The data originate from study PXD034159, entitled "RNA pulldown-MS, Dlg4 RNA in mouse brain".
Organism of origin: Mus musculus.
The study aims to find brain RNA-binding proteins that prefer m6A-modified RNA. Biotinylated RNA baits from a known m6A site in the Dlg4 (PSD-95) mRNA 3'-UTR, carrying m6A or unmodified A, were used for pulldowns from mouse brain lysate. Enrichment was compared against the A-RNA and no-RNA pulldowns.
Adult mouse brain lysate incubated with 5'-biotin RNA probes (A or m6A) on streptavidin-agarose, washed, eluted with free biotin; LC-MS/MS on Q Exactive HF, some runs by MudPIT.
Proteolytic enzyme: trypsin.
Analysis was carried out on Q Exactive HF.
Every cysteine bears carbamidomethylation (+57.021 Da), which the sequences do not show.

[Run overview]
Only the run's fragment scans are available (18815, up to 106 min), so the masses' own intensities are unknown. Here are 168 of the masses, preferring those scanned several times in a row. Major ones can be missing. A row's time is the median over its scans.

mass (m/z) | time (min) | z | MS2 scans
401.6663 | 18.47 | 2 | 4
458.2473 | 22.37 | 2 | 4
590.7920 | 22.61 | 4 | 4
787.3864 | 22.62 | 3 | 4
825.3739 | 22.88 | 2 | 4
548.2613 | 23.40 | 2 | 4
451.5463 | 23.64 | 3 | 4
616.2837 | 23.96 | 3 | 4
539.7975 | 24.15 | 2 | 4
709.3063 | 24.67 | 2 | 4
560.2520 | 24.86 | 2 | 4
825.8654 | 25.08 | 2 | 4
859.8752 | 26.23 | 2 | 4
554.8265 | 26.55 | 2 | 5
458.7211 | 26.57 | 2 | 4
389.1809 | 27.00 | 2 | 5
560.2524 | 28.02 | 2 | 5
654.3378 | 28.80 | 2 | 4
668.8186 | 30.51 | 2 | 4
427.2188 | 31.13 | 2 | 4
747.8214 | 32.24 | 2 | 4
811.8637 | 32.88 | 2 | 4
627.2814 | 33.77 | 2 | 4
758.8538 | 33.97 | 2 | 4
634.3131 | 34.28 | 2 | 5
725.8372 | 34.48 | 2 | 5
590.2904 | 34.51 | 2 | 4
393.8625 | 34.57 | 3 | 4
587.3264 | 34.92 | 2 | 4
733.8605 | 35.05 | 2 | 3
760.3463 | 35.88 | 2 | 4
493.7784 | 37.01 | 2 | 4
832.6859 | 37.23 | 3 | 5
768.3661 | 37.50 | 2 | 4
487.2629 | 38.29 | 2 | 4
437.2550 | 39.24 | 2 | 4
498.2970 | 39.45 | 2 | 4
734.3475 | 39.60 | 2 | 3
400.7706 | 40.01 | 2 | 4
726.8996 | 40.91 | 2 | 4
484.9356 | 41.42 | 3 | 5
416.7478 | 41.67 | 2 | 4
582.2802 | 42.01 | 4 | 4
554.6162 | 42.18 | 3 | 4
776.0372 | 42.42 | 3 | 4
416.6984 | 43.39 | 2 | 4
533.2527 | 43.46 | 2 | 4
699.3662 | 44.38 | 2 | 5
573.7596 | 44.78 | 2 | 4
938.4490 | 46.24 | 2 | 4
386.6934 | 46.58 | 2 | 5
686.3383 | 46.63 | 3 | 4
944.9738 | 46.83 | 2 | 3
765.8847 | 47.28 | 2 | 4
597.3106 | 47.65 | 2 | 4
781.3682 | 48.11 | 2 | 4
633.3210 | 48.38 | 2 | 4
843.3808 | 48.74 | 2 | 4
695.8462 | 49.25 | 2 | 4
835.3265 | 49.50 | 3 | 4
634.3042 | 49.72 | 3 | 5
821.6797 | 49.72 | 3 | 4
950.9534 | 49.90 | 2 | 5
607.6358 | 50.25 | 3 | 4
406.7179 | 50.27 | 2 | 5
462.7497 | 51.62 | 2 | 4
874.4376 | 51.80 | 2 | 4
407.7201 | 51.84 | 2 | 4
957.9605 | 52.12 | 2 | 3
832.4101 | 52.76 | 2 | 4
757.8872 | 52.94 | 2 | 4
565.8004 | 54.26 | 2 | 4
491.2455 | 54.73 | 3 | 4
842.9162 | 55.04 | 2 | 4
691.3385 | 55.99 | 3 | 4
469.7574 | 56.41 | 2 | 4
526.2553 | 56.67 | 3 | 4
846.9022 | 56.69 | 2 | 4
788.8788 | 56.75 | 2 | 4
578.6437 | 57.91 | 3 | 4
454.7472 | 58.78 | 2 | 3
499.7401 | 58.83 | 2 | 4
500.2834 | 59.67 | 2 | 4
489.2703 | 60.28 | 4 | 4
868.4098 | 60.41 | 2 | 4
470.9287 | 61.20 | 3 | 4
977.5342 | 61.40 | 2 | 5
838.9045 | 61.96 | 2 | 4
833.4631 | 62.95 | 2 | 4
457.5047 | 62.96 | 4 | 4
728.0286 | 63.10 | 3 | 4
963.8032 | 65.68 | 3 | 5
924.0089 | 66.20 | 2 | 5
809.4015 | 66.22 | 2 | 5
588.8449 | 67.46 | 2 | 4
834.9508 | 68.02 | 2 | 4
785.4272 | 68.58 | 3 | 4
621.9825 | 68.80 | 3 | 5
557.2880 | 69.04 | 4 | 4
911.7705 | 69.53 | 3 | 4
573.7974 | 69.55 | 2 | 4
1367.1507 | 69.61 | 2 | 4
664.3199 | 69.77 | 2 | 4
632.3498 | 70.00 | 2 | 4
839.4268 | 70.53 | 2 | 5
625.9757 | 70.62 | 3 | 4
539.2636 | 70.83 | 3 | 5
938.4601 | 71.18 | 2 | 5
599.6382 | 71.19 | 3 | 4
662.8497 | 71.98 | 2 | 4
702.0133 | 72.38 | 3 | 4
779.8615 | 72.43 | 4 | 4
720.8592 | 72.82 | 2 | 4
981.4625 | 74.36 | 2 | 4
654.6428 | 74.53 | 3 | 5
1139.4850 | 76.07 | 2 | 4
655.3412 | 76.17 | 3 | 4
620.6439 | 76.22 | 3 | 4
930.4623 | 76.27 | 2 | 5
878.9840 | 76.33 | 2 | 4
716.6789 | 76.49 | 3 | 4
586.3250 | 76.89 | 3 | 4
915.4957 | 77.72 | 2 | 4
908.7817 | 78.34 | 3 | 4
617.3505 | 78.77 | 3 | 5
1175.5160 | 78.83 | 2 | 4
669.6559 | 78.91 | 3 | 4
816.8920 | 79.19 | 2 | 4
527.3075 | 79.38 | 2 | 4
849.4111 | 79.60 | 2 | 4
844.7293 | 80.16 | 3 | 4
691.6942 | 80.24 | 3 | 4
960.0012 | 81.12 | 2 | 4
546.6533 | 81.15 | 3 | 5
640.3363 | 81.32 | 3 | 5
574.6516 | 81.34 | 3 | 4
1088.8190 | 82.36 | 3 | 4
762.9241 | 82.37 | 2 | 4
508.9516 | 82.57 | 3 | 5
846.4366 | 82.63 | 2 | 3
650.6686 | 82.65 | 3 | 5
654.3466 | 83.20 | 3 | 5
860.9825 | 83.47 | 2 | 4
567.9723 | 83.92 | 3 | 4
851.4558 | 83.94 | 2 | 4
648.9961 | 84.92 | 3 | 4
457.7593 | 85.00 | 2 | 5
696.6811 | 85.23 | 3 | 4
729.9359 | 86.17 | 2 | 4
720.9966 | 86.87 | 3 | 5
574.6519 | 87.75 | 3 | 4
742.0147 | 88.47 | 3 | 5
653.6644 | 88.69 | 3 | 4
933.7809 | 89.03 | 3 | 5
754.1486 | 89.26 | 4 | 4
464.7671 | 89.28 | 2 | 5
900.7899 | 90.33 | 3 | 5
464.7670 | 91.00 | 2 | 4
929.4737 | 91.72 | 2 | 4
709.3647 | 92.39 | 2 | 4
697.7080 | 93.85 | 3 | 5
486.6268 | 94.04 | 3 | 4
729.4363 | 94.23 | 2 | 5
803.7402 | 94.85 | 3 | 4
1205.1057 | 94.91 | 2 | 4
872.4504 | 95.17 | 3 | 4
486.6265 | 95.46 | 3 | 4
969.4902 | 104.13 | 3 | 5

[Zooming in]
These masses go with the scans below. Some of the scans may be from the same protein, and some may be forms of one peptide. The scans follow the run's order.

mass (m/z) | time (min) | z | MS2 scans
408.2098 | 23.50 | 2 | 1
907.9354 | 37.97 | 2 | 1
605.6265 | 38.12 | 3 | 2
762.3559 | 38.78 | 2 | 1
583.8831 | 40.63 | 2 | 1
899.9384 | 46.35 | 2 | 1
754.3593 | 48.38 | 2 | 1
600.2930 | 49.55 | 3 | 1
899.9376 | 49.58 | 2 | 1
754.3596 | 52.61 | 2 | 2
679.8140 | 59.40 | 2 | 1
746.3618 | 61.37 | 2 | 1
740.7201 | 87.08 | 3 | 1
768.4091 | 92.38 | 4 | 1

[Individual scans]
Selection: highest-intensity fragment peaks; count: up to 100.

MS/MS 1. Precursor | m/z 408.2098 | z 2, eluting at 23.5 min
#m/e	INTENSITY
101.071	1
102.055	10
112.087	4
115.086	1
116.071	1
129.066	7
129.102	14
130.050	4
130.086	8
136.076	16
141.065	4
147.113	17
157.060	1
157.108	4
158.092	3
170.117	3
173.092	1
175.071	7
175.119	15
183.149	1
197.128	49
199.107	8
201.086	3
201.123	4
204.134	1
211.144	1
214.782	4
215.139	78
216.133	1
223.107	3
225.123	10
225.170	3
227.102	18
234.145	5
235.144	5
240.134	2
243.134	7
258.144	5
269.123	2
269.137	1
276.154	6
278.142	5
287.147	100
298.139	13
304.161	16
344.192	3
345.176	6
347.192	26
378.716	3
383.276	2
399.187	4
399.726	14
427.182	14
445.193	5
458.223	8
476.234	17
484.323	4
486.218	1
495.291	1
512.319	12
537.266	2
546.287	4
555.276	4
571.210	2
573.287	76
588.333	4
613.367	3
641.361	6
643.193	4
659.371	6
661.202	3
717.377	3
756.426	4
Peptide matches:
1. ELPEAEK 0.99
What each peak is: 147.113 y(1), 276.154 y(2), 347.192 y(3), 476.234 y(4), 573.287 y(5), 287.147 y(5)^2, 243.134 b(2), 129.102 y(1)-H2O, 130.086 y(1)-NH3, 258.144 y(2)-H2O, 458.223 y(4)-H2O, 555.276 y(5)-H2O, 278.142 y(5)-H2O^2, 225.123 b(2)-H2O, 102.055 a(1), 215.139 a(2), 173.092 internal-EA-CO, 183.149 internal-LP-CO, 199.107 internal-PE-CO, 201.086 internal-EA, 211.144 internal-LP, 227.102 internal-PE, 298.139 internal-PEA, 427.182 internal-PEAE

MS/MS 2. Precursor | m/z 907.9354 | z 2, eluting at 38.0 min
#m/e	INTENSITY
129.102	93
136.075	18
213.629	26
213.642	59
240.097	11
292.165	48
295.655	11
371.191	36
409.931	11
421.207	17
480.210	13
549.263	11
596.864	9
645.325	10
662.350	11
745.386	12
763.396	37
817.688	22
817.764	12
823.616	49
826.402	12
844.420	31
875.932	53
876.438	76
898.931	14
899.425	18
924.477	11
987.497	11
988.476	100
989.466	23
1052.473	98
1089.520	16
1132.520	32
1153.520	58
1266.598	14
Peptide matches:
1. YKEQLTPSQLM(ox)GM(ox)EK 0.99
What each peak is: 480.210 y(4), 1052.473 y(9), 1153.520 y(10), 1266.598 y(11), 826.402 y(14)^2, 292.165 b(2), 421.207 b(3), 549.263 b(4), 662.350 b(5), 763.396 b(6), 129.102 y(1)-H2O, 988.476 y(9)-CH4SO, 1089.520 y(10)-CH4SO, 645.325 b(5)-NH3, 745.386 b(6)-H2O, 875.932 precursor-CH4SO^2, 898.931 precursor-H2O^2, 899.425 precursor-NH3^2, 371.191 internal-EQL, 136.075 immonium Y, 876.438 precursor-CH4SO^2 13C

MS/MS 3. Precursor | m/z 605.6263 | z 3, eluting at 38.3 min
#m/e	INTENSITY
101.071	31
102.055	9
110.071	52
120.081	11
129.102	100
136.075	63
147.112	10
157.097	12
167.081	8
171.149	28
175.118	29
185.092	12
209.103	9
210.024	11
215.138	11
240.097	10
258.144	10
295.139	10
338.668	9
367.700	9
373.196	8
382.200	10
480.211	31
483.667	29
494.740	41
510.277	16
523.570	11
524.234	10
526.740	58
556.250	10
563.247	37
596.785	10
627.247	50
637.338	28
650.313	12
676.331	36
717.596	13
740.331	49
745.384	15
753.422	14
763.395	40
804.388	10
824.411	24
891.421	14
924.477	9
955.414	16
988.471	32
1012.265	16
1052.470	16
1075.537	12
Same neutral mass as scan 2, at another charge and at about the same time. Recurring here: scan 2's b(6), y(4) and y(9).
Peptide matches:
1. YKEQLTPSQLM(ox)GM(ox)EK 0.90
What each peak is: 147.112 y(1), 480.211 y(4), 627.247 y(5), 740.331 y(6), 955.414 y(8), 1052.470 y(9), 526.740 y(9)^2, 763.395 b(6), 382.200 b(6)^2, 1075.537 b(9), 129.102 y(1)-H2O, 258.144 y(2)-H2O, 563.247 y(5)-CH4SO, 676.331 y(6)-CH4SO, 804.388 y(7)-CH4SO, 891.421 y(8)-CH4SO, 988.471 y(9)-CH4SO, 494.740 y(9)-CH4SO^2, 745.384 b(6)-H2O, 373.196 b(6)-H2O^2, 101.071 immonium Q, 102.055 immonium E, 136.075 immonium Y

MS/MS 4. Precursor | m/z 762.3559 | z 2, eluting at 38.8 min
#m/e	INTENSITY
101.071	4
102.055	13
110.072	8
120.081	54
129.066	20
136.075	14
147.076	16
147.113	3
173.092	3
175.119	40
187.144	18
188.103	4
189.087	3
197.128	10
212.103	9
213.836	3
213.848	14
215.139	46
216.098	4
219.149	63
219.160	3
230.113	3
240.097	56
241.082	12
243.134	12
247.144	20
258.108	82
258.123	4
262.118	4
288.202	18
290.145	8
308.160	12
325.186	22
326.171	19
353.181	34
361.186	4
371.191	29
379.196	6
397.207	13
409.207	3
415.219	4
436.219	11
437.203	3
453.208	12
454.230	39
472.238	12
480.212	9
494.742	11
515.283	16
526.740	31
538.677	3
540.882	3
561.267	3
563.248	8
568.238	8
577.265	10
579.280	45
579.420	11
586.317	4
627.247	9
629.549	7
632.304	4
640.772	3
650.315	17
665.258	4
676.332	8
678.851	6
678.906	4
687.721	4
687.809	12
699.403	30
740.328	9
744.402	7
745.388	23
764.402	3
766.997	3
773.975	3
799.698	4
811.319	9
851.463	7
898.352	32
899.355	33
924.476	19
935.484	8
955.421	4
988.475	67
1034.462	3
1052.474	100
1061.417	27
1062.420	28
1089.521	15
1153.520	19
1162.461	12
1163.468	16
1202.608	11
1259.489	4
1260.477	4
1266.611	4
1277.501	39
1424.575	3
Against scan 2, the neutral mass is about 291.16 Da lighter. The peaks in common include that scan's y(4), y(9), y(10) and y(11). Shifted by that mass: that scan's b(4) to 258.108 (b(2) here), b(5) to 371.191 (b(3) here), b(6) to 472.238 (b(4) here).
Peptide matches:
1. EQLTPSQLM(ox)GM(ox)EK 0.99
What each peak is: 147.113 y(1), 480.212 y(4), 627.247 y(5), 740.328 y(6), 955.421 y(8), 1052.474 y(9), 526.740 y(9)^2, 1153.520 y(10), 577.265 y(10)^2, 1266.611 y(11), 258.108 b(2), 371.191 b(3), 472.238 b(4), 563.248 y(5)-CH4SO, 676.332 y(6)-CH4SO, 988.475 y(9)-CH4SO, 1034.462 y(9)-H2O, 494.742 y(9)-CH4SO^2, 1089.521 y(10)-CH4SO, 1202.608 y(11)-CH4SO, 240.097 b(2)-H2O, 241.082 b(2)-NH3, 353.181 b(3)-H2O, 454.230 b(4)-H2O, 102.055 a(1), 230.113 a(2), 101.071 immonium Q

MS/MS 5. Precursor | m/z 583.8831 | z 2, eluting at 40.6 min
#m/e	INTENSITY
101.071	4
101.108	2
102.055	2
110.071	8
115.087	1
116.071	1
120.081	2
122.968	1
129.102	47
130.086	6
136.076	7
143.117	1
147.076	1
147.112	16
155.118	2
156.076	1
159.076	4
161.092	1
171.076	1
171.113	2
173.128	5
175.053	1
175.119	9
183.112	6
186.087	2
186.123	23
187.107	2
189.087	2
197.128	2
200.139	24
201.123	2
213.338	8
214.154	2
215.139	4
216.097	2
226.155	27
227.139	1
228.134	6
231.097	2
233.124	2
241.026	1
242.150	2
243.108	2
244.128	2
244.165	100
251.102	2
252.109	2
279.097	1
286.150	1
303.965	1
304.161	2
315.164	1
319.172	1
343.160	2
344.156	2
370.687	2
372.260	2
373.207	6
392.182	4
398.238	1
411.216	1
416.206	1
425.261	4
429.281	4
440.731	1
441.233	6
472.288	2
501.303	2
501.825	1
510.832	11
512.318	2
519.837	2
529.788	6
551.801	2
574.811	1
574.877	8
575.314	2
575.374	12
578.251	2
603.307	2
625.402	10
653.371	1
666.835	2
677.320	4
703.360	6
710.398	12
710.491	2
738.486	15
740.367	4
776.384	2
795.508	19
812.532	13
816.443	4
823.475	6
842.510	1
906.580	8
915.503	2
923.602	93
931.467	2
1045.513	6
Peptide matches:
1. RELILLGKPK 0.99
What each peak is: 147.112 y(1), 244.165 y(2), 372.260 y(3), 429.281 y(4), 286.150 b(2), 512.318 b(4), 625.402 b(5), 738.486 b(6), 795.508 b(7), 923.602 b(8), 510.832 b(9)^2, 129.102 y(1)-H2O, 130.086 y(1)-NH3, 226.155 y(2)-H2O, 227.139 y(2)-NH3, 906.580 b(8)-NH3, 501.825 b(9)-H2O^2, 710.491 a(6), 574.877 precursor-H2O^2, 575.374 precursor-NH3^2, 143.117 internal-LG-CO, 171.113 internal-LG, 186.123 internal-GK, 101.108 immonium K, 102.055 immonium E

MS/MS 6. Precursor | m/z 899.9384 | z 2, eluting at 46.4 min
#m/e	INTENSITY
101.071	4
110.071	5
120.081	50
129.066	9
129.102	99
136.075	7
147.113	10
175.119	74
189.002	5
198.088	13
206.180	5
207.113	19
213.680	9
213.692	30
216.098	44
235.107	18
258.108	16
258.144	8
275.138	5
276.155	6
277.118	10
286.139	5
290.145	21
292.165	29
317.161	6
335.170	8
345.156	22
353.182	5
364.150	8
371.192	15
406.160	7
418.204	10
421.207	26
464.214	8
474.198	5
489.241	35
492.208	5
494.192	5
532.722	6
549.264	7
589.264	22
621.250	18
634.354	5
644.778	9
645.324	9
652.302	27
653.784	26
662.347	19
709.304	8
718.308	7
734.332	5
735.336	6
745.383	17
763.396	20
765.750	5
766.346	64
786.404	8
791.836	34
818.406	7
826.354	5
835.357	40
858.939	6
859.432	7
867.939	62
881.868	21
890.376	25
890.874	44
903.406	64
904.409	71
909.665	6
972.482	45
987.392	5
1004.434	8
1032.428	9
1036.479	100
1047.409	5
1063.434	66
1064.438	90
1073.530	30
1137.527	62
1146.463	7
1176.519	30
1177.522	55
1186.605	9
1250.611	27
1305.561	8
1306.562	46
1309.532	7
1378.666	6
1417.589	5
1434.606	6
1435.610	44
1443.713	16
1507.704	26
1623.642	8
Compared with scan 2, the neutral mass is about 15.99 Da lighter. Recurring here: scan 2's b(2), b(3), b(4), b(5) and b(6). Moved by the same mass, divided by the ion's charge: scan 2's y(4) to 464.214, y(9) to 1036.479, y(10) to 1137.527, y(11) to 1250.611, y(14)^2 to 818.406.
Peptide matches:
1. YKEQLTPSQLM(ox)GMEK 0.95
What each peak is: 147.113 y(1), 276.155 y(2), 464.214 y(4), 1036.479 y(9), 1137.527 y(10), 1250.611 y(11), 1378.666 y(12), 1507.704 y(13), 818.406 y(14)^2, 292.165 b(2), 421.207 b(3), 549.264 b(4), 662.347 b(5), 763.396 b(6), 129.102 y(1)-H2O, 258.144 y(2)-H2O, 972.482 y(9)-CH4SO, 1073.530 y(10)-CH4SO, 1186.605 y(11)-CH4SO, 1443.713 y(13)-CH4SO, 786.404 y(14)-CH4SO^2, 275.138 b(2)-NH3, 645.324 b(5)-NH3, 745.383 b(6)-H2O, 634.354 a(5), 867.939 precursor-CH4SO^2, 286.139 internal-TPS, 353.182 internal-EQL-H2O, 371.192 internal-EQL, 101.071 immonium Q, 136.075 immonium Y
Probable second peptide in the scan: GASFEELCHNYAQDR/2 at m/z 898.88, with 129.066 b(2), 175.119 y(1), 216.098 b(3), 290.145 y(2), 418.204 y(3), 489.241 y(4), 492.208 b(5), 621.250 b(6), 652.302 y(5), 734.332 b(7), 766.346 y(6), 903.406 y(7), 1063.434 y(8), 1176.519 y(9), 1305.561 y(10), 1434.606 y(11)

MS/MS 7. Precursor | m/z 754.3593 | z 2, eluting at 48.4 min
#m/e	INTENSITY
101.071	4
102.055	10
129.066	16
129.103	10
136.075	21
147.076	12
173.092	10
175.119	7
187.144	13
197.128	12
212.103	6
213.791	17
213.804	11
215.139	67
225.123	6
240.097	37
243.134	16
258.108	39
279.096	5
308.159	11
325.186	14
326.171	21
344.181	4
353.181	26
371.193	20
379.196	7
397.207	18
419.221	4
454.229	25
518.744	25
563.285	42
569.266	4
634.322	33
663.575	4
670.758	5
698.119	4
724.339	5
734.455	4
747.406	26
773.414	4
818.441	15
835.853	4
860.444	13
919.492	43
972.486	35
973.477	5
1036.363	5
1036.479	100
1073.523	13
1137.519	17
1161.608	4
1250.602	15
Relative to scan 4, this peptide measures about 15.99 Da lighter. The peaks in common include scan 4's b(2) and b(3). Moved by the same mass, divided by the ion's charge: that scan's y(6) to 724.339, y(9) to 1036.479, y(9)^2 to 518.744, y(10) to 1137.519, y(10)^2 to 569.266.
Peptide matches:
1. EQLTPSQLM(ox)GMEK 0.50
2. EQLTPSQLMGM(ox)EK 0.40
The site of the modification is ambiguous.
What each peak is (first sequence): 724.339 y(6), 1036.479 y(9), 518.744 y(9)^2, 1137.519 y(10), 569.266 y(10)^2, 1250.602 y(11), 258.108 b(2), 371.193 b(3), 129.103 y(1)-H2O, 972.486 y(9)-CH4SO, 1073.523 y(10)-CH4SO, 240.097 b(2)-H2O, 353.181 b(3)-H2O, 454.229 b(4)-H2O, 102.055 a(1), 101.071 immonium Q

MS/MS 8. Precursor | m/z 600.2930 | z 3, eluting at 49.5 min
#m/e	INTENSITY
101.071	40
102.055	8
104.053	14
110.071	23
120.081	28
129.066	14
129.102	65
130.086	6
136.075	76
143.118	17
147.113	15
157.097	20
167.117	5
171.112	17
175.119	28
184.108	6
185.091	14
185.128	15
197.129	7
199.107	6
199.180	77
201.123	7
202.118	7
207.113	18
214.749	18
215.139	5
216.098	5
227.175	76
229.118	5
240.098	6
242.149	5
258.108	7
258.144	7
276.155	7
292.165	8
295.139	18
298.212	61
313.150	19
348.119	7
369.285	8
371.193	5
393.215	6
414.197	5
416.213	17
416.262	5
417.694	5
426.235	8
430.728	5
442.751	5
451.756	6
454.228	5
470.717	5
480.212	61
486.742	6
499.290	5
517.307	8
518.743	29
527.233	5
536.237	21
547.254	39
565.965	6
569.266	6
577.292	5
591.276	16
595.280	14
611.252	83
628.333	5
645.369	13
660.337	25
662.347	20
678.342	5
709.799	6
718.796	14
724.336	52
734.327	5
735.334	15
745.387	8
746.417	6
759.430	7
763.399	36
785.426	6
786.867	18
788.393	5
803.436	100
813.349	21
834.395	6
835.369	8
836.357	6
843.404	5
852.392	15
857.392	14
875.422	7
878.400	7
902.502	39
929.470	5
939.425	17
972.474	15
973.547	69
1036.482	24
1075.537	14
Same neutral mass as scan 6, in a different charge state, but 3 min later. A modification may sit on another residue here, which would move the fragments between the two sites. Recurring here: scan 6's b(2), b(5), b(6), y(1), y(2) and y(9).
Peptide matches:
1. YKEQLTPSQLMGM(ox)EK 0.99
What each peak is: 147.113 y(1), 276.155 y(2), 480.212 y(4), 611.252 y(5), 724.336 y(6), 852.392 y(7), 939.425 y(8), 1036.482 y(9), 518.743 y(9)^2, 569.266 y(10)^2, 292.165 b(2), 662.347 b(5), 763.399 b(6), 430.728 b(7)^2, 1075.537 b(9), 660.337 b(11)^2, 129.102 y(1)-H2O, 130.086 y(1)-NH3, 258.144 y(2)-H2O, 416.213 y(4)-CH4SO, 547.254 y(5)-CH4SO, 788.393 y(7)-CH4SO, 835.369 y(7)-NH3, 417.694 y(7)-H2O^2, 875.422 y(8)-CH4SO, 972.474 y(9)-CH4SO, 486.742 y(9)-CH4SO^2, 745.387 b(6)-H2O, 929.470 b(8)-H2O, 393.215 a(3), 295.139 internal-PSQ-H2O, 313.150 internal-PSQ, 371.193 internal-EQL, 414.197 internal-TPSQ, 426.235 internal-PSQL, 499.290 internal-KEQL, 101.071 immonium Q, 102.055 immonium E, 104.053 immonium M, 136.075 immonium Y

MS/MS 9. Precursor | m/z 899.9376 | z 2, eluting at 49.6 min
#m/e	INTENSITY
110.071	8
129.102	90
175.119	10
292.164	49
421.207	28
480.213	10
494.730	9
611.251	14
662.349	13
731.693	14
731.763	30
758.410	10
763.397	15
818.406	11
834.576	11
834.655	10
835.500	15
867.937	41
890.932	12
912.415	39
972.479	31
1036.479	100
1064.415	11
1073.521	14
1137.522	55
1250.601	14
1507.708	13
The same precursor as scan 6, but 3 min later. A modification may sit on another residue here, which would move the fragments between the two sites. Recurring here: scan 6's b(3), b(5), b(6), y(9), y(10), y(11), y(13) and y(14)^2.
Peptide matches:
1. YKEQLTPSQLMGM(ox)EK 0.95
2. YKEQLTPSQLM(ox)GMEK 0.05
The site of the modification is ambiguous.
What each peak is (first sequence): 480.213 y(4), 611.251 y(5), 1036.479 y(9), 1137.522 y(10), 1250.601 y(11), 1507.708 y(13), 818.406 y(14)^2, 292.164 b(2), 421.207 b(3), 662.349 b(5), 763.397 b(6), 129.102 y(1)-H2O, 972.479 y(9)-CH4SO, 1073.521 y(10)-CH4SO, 867.937 precursor-CH4SO^2, 890.932 precursor-H2O^2

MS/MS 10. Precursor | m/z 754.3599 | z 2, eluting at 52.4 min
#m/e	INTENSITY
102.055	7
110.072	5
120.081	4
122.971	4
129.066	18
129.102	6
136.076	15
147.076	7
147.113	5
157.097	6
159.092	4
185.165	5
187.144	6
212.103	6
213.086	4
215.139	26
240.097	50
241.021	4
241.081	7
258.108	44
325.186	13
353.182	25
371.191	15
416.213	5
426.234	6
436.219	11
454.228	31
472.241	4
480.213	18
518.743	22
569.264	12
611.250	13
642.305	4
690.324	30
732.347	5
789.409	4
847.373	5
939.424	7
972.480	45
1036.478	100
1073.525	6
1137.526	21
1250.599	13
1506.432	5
Compared with scan 4, this peptide measures about 15.99 Da lighter. Recurring here: that scan's b(2), b(3), b(4), y(1) and y(4). Moved by the same mass, divided by the ion's charge: that scan's y(5) to 611.250, y(8) to 939.424, y(9) to 1036.478, y(9)^2 to 518.743, y(10) to 1137.526.
Peptide matches:
1. EQLTPSQLMGM(ox)EK 0.98
What each peak is: 147.113 y(1), 480.213 y(4), 611.250 y(5), 939.424 y(8), 1036.478 y(9), 518.743 y(9)^2, 1137.526 y(10), 569.264 y(10)^2, 1250.599 y(11), 258.108 b(2), 371.191 b(3), 472.241 b(4), 129.102 y(1)-H2O, 416.213 y(4)-CH4SO, 972.480 y(9)-CH4SO, 1073.525 y(10)-CH4SO, 240.097 b(2)-H2O, 241.081 b(2)-NH3, 353.182 b(3)-H2O, 454.228 b(4)-H2O, 102.055 a(1), 187.144 internal-LT-CO, 215.139 internal-LT, 426.234 internal-PSQL

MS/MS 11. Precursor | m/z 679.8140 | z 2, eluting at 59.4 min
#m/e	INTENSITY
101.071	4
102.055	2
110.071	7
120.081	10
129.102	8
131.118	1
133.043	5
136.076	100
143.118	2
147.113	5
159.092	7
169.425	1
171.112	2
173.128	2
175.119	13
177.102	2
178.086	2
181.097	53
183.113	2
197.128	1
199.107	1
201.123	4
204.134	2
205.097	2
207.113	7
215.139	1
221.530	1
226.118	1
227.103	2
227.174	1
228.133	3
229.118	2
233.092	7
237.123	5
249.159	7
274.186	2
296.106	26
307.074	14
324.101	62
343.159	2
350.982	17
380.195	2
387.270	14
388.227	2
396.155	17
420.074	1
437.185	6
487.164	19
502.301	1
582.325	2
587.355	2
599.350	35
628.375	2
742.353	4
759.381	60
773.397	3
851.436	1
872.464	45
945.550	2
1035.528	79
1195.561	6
Peptide matches:
1. YCYICPDIVR 0.99
What each peak is: 175.119 y(1), 274.186 y(2), 387.270 y(3), 502.301 y(4), 599.350 y(5), 759.381 y(6), 380.195 y(6)^2, 872.464 y(7), 1035.528 y(8), 1195.561 y(9), 324.101 b(2), 487.164 b(3), 582.325 y(5)-NH3, 742.353 y(6)-NH3, 296.106 a(2), 201.123 internal-DI-CO, 229.118 internal-DI, 437.185 internal-CYI, 133.043 immonium C(cam), 136.076 immonium Y

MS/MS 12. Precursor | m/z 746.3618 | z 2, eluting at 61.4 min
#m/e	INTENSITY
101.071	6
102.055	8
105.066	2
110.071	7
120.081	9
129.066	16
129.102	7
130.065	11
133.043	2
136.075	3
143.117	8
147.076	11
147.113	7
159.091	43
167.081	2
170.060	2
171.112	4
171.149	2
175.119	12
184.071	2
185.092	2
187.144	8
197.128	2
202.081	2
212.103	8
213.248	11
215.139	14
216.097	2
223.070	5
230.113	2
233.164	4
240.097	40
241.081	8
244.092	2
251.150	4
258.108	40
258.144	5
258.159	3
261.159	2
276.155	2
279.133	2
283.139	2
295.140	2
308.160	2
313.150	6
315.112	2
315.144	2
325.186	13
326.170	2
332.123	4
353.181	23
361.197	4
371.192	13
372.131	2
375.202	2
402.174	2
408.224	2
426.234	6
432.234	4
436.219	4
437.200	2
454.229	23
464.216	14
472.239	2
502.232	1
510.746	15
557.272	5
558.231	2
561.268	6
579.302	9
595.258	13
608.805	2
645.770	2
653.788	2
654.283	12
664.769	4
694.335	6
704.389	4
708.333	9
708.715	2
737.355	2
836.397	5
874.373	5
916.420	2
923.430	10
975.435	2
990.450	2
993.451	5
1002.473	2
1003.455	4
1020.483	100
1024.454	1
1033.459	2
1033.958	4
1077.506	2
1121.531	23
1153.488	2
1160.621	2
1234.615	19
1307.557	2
Against scan 10, the neutral mass is about 16.00 Da lighter. Shared peaks include scan 10's b(2), b(3), b(4) and y(1). Shifted by that mass, divided by the ion's charge: that scan's y(4) to 464.216, y(5) to 595.258, y(8) to 923.430, y(9) to 1020.483, y(9)^2 to 510.746.
Peptide matches:
1. EQLTPSQLMGMEK 0.99
What each peak is: 147.113 y(1), 276.155 y(2), 464.216 y(4), 595.258 y(5), 836.397 y(7), 923.430 y(8), 1020.483 y(9), 510.746 y(9)^2, 1121.531 y(10), 561.268 y(10)^2, 1234.615 y(11), 258.108 b(2), 371.192 b(3), 472.239 b(4), 129.102 y(1)-H2O, 258.144 y(2)-H2O, 1002.473 y(9)-H2O, 1003.455 y(9)-NH3, 502.232 y(9)-NH3^2, 608.805 y(11)-H2O^2, 240.097 b(2)-H2O, 241.081 b(2)-NH3, 353.181 b(3)-H2O, 454.229 b(4)-H2O, 102.055 a(1), 230.113 a(2), 737.355 precursor-H2O^2, 167.081 internal-PS-H2O, 185.092 internal-PS, 187.144 internal-LT-CO, 197.128 internal-LT-H2O, 215.139 internal-LT, 216.097 internal-SQ, 295.140 internal-PSQ-H2O, 313.150 internal-PSQ, 426.234 internal-PSQL, 557.272 internal-PSQLM, 101.071 immonium Q

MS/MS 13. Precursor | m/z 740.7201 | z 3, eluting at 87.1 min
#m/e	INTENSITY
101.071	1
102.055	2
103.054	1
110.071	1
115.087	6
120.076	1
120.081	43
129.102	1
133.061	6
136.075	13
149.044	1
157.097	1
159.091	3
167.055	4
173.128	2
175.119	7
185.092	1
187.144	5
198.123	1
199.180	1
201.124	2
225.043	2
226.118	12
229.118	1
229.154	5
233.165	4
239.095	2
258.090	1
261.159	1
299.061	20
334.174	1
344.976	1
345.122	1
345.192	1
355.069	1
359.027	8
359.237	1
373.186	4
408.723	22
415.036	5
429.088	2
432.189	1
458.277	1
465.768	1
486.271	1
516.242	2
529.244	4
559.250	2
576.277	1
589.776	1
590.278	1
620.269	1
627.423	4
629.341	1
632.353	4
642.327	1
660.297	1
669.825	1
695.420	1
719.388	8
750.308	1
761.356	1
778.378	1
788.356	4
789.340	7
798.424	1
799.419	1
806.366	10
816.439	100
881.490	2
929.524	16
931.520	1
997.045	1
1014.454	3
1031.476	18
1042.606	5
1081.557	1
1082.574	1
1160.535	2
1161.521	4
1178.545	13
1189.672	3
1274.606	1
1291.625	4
Peptide matches:
1. LGYAGNTEPQFIIPSCIAIR 0.99
What each peak is: 175.119 y(1), 359.237 y(3), 632.353 y(5), 719.388 y(6), 816.439 y(7), 408.723 y(7)^2, 929.524 y(8), 1042.606 y(9), 1189.672 y(10), 334.174 b(3), 576.277 b(6), 806.366 b(8), 1031.476 b(10), 1178.545 b(11), 1291.625 b(12), 798.424 y(7)-H2O, 559.250 b(6)-NH3, 660.297 b(7)-NH3, 788.356 b(8)-H2O, 789.340 b(8)-NH3, 1014.454 b(10)-NH3, 1160.535 b(11)-H2O, 1161.521 b(11)-NH3, 1274.606 b(12)-NH3, 157.097 internal-PS-CO, 185.092 internal-PS, 198.123 internal-PQ-CO, 226.118 internal-PQ, 233.165 internal-FI-CO, 261.159 internal-FI, 345.122 internal-PSC, 373.186 internal-PQF, 432.189 internal-SCIA, 486.271 internal-PQFI, 529.244 internal-PSCIA, 642.327 internal-PSCIAI, 101.071 immonium Q, 102.055 immonium E, 120.081 immonium F, 136.075 immonium Y

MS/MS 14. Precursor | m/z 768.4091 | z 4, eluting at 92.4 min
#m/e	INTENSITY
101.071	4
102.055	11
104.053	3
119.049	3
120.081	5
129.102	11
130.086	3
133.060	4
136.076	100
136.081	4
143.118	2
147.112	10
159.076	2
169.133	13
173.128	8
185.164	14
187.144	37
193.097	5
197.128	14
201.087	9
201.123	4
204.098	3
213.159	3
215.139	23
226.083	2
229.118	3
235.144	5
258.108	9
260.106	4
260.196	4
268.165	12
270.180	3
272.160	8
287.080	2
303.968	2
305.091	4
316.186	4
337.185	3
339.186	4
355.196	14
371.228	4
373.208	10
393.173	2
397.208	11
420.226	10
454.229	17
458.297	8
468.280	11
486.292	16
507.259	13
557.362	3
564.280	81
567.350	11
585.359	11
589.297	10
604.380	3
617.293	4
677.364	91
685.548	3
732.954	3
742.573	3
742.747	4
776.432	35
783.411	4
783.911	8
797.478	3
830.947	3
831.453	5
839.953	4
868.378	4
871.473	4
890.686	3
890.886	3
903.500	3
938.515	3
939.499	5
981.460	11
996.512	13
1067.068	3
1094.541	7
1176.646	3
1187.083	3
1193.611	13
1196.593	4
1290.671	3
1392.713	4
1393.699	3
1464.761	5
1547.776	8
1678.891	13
Peptide matches:
1. TLTGIVIDSGDGVTHVIPVAEGYVIGSCIK 0.99
What each peak is: 147.112 y(1), 260.196 y(2), 420.226 y(3), 507.259 y(4), 564.280 y(5), 677.364 y(6), 339.186 y(6)^2, 776.432 y(7), 939.499 y(8), 996.512 y(9), 1196.593 y(11), 1392.713 y(13), 871.473 y(16)^2, 1187.083 y(23)^2, 215.139 b(2), 316.186 b(3), 373.208 b(4), 486.292 b(5), 585.359 b(6), 783.411 b(16)^2, 1678.891 b(17), 839.953 b(17)^2, 129.102 y(1)-H2O, 130.086 y(1)-NH3, 197.128 b(2)-H2O, 355.196 b(4)-H2O, 468.280 b(5)-H2O, 567.350 b(6)-H2O, 830.947 b(17)-H2O^2, 187.144 a(2), 458.297 a(5), 557.362 a(6), 159.076 internal-TG, 173.128 internal-VT-CO, 185.164 internal-IV-CO, 201.087 internal-AE, 201.123 internal-VT, 213.159 internal-IV, 229.118 internal-ID, 258.108 internal-AEG, 268.165 internal-PVA, 270.180 internal-GIV, 272.160 internal-LTG, 287.080 internal-GSC-H2O, 305.091 internal-GSC, 371.228 internal-TGIV, 397.208 internal-PVAE, 454.229 internal-PVAEG, 617.293 internal-PVAEGY, 102.055 immonium E, 136.076 immonium Y, 831.453 b(17)-H2O^2 13C

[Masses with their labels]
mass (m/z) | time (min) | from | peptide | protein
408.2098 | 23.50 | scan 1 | ELPEAEK | Tfam
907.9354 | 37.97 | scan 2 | YKEQLTPSQLM(ox)GM(ox)EK | Tfam
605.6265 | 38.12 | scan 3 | YKEQLTPSQLM(ox)GM(ox)EK | Tfam
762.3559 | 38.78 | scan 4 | EQLTPSQLM(ox)GM(ox)EK | Tfam
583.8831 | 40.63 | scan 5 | RELILLGKPK | Tfam
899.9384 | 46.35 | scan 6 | YKEQLTPSQLM(ox)GMEK | Tfam
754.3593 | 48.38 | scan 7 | EQLTPSQLM(ox)GMEK (site uncertain) | Tfam
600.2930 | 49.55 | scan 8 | YKEQLTPSQLMGM(ox)EK | Tfam
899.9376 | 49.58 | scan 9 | YKEQLTPSQLMGM(ox)EK (site uncertain) | Tfam
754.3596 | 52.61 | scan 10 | EQLTPSQLMGM(ox)EK | Tfam
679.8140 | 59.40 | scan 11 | YCYICPDIVR | Actr3b
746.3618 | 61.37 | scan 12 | EQLTPSQLMGMEK | Tfam
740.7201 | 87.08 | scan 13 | LGYAGNTEPQFIIPSCIAIR | Actr3b
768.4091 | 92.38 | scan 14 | TLTGIVIDSGDGVTHVIPVAEGYVIGSCIK | Actr3b

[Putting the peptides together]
- Scans 1, 2, 3, 4, 5, 6, 7, 8, 9, 10 and 12: 4 peptides of Transcription factor A, mitochondrial (Tfam, P40630). These scans cover residues 89-95, 116-130 and 146-155 of its 243 residues.
- Scans 11, 13 and 14: 3 peptides of Actin-related protein 3B (Actr3b, Q641P0). These scans cover residues 19-38, 162-191 and 231-240 of its 418 residues.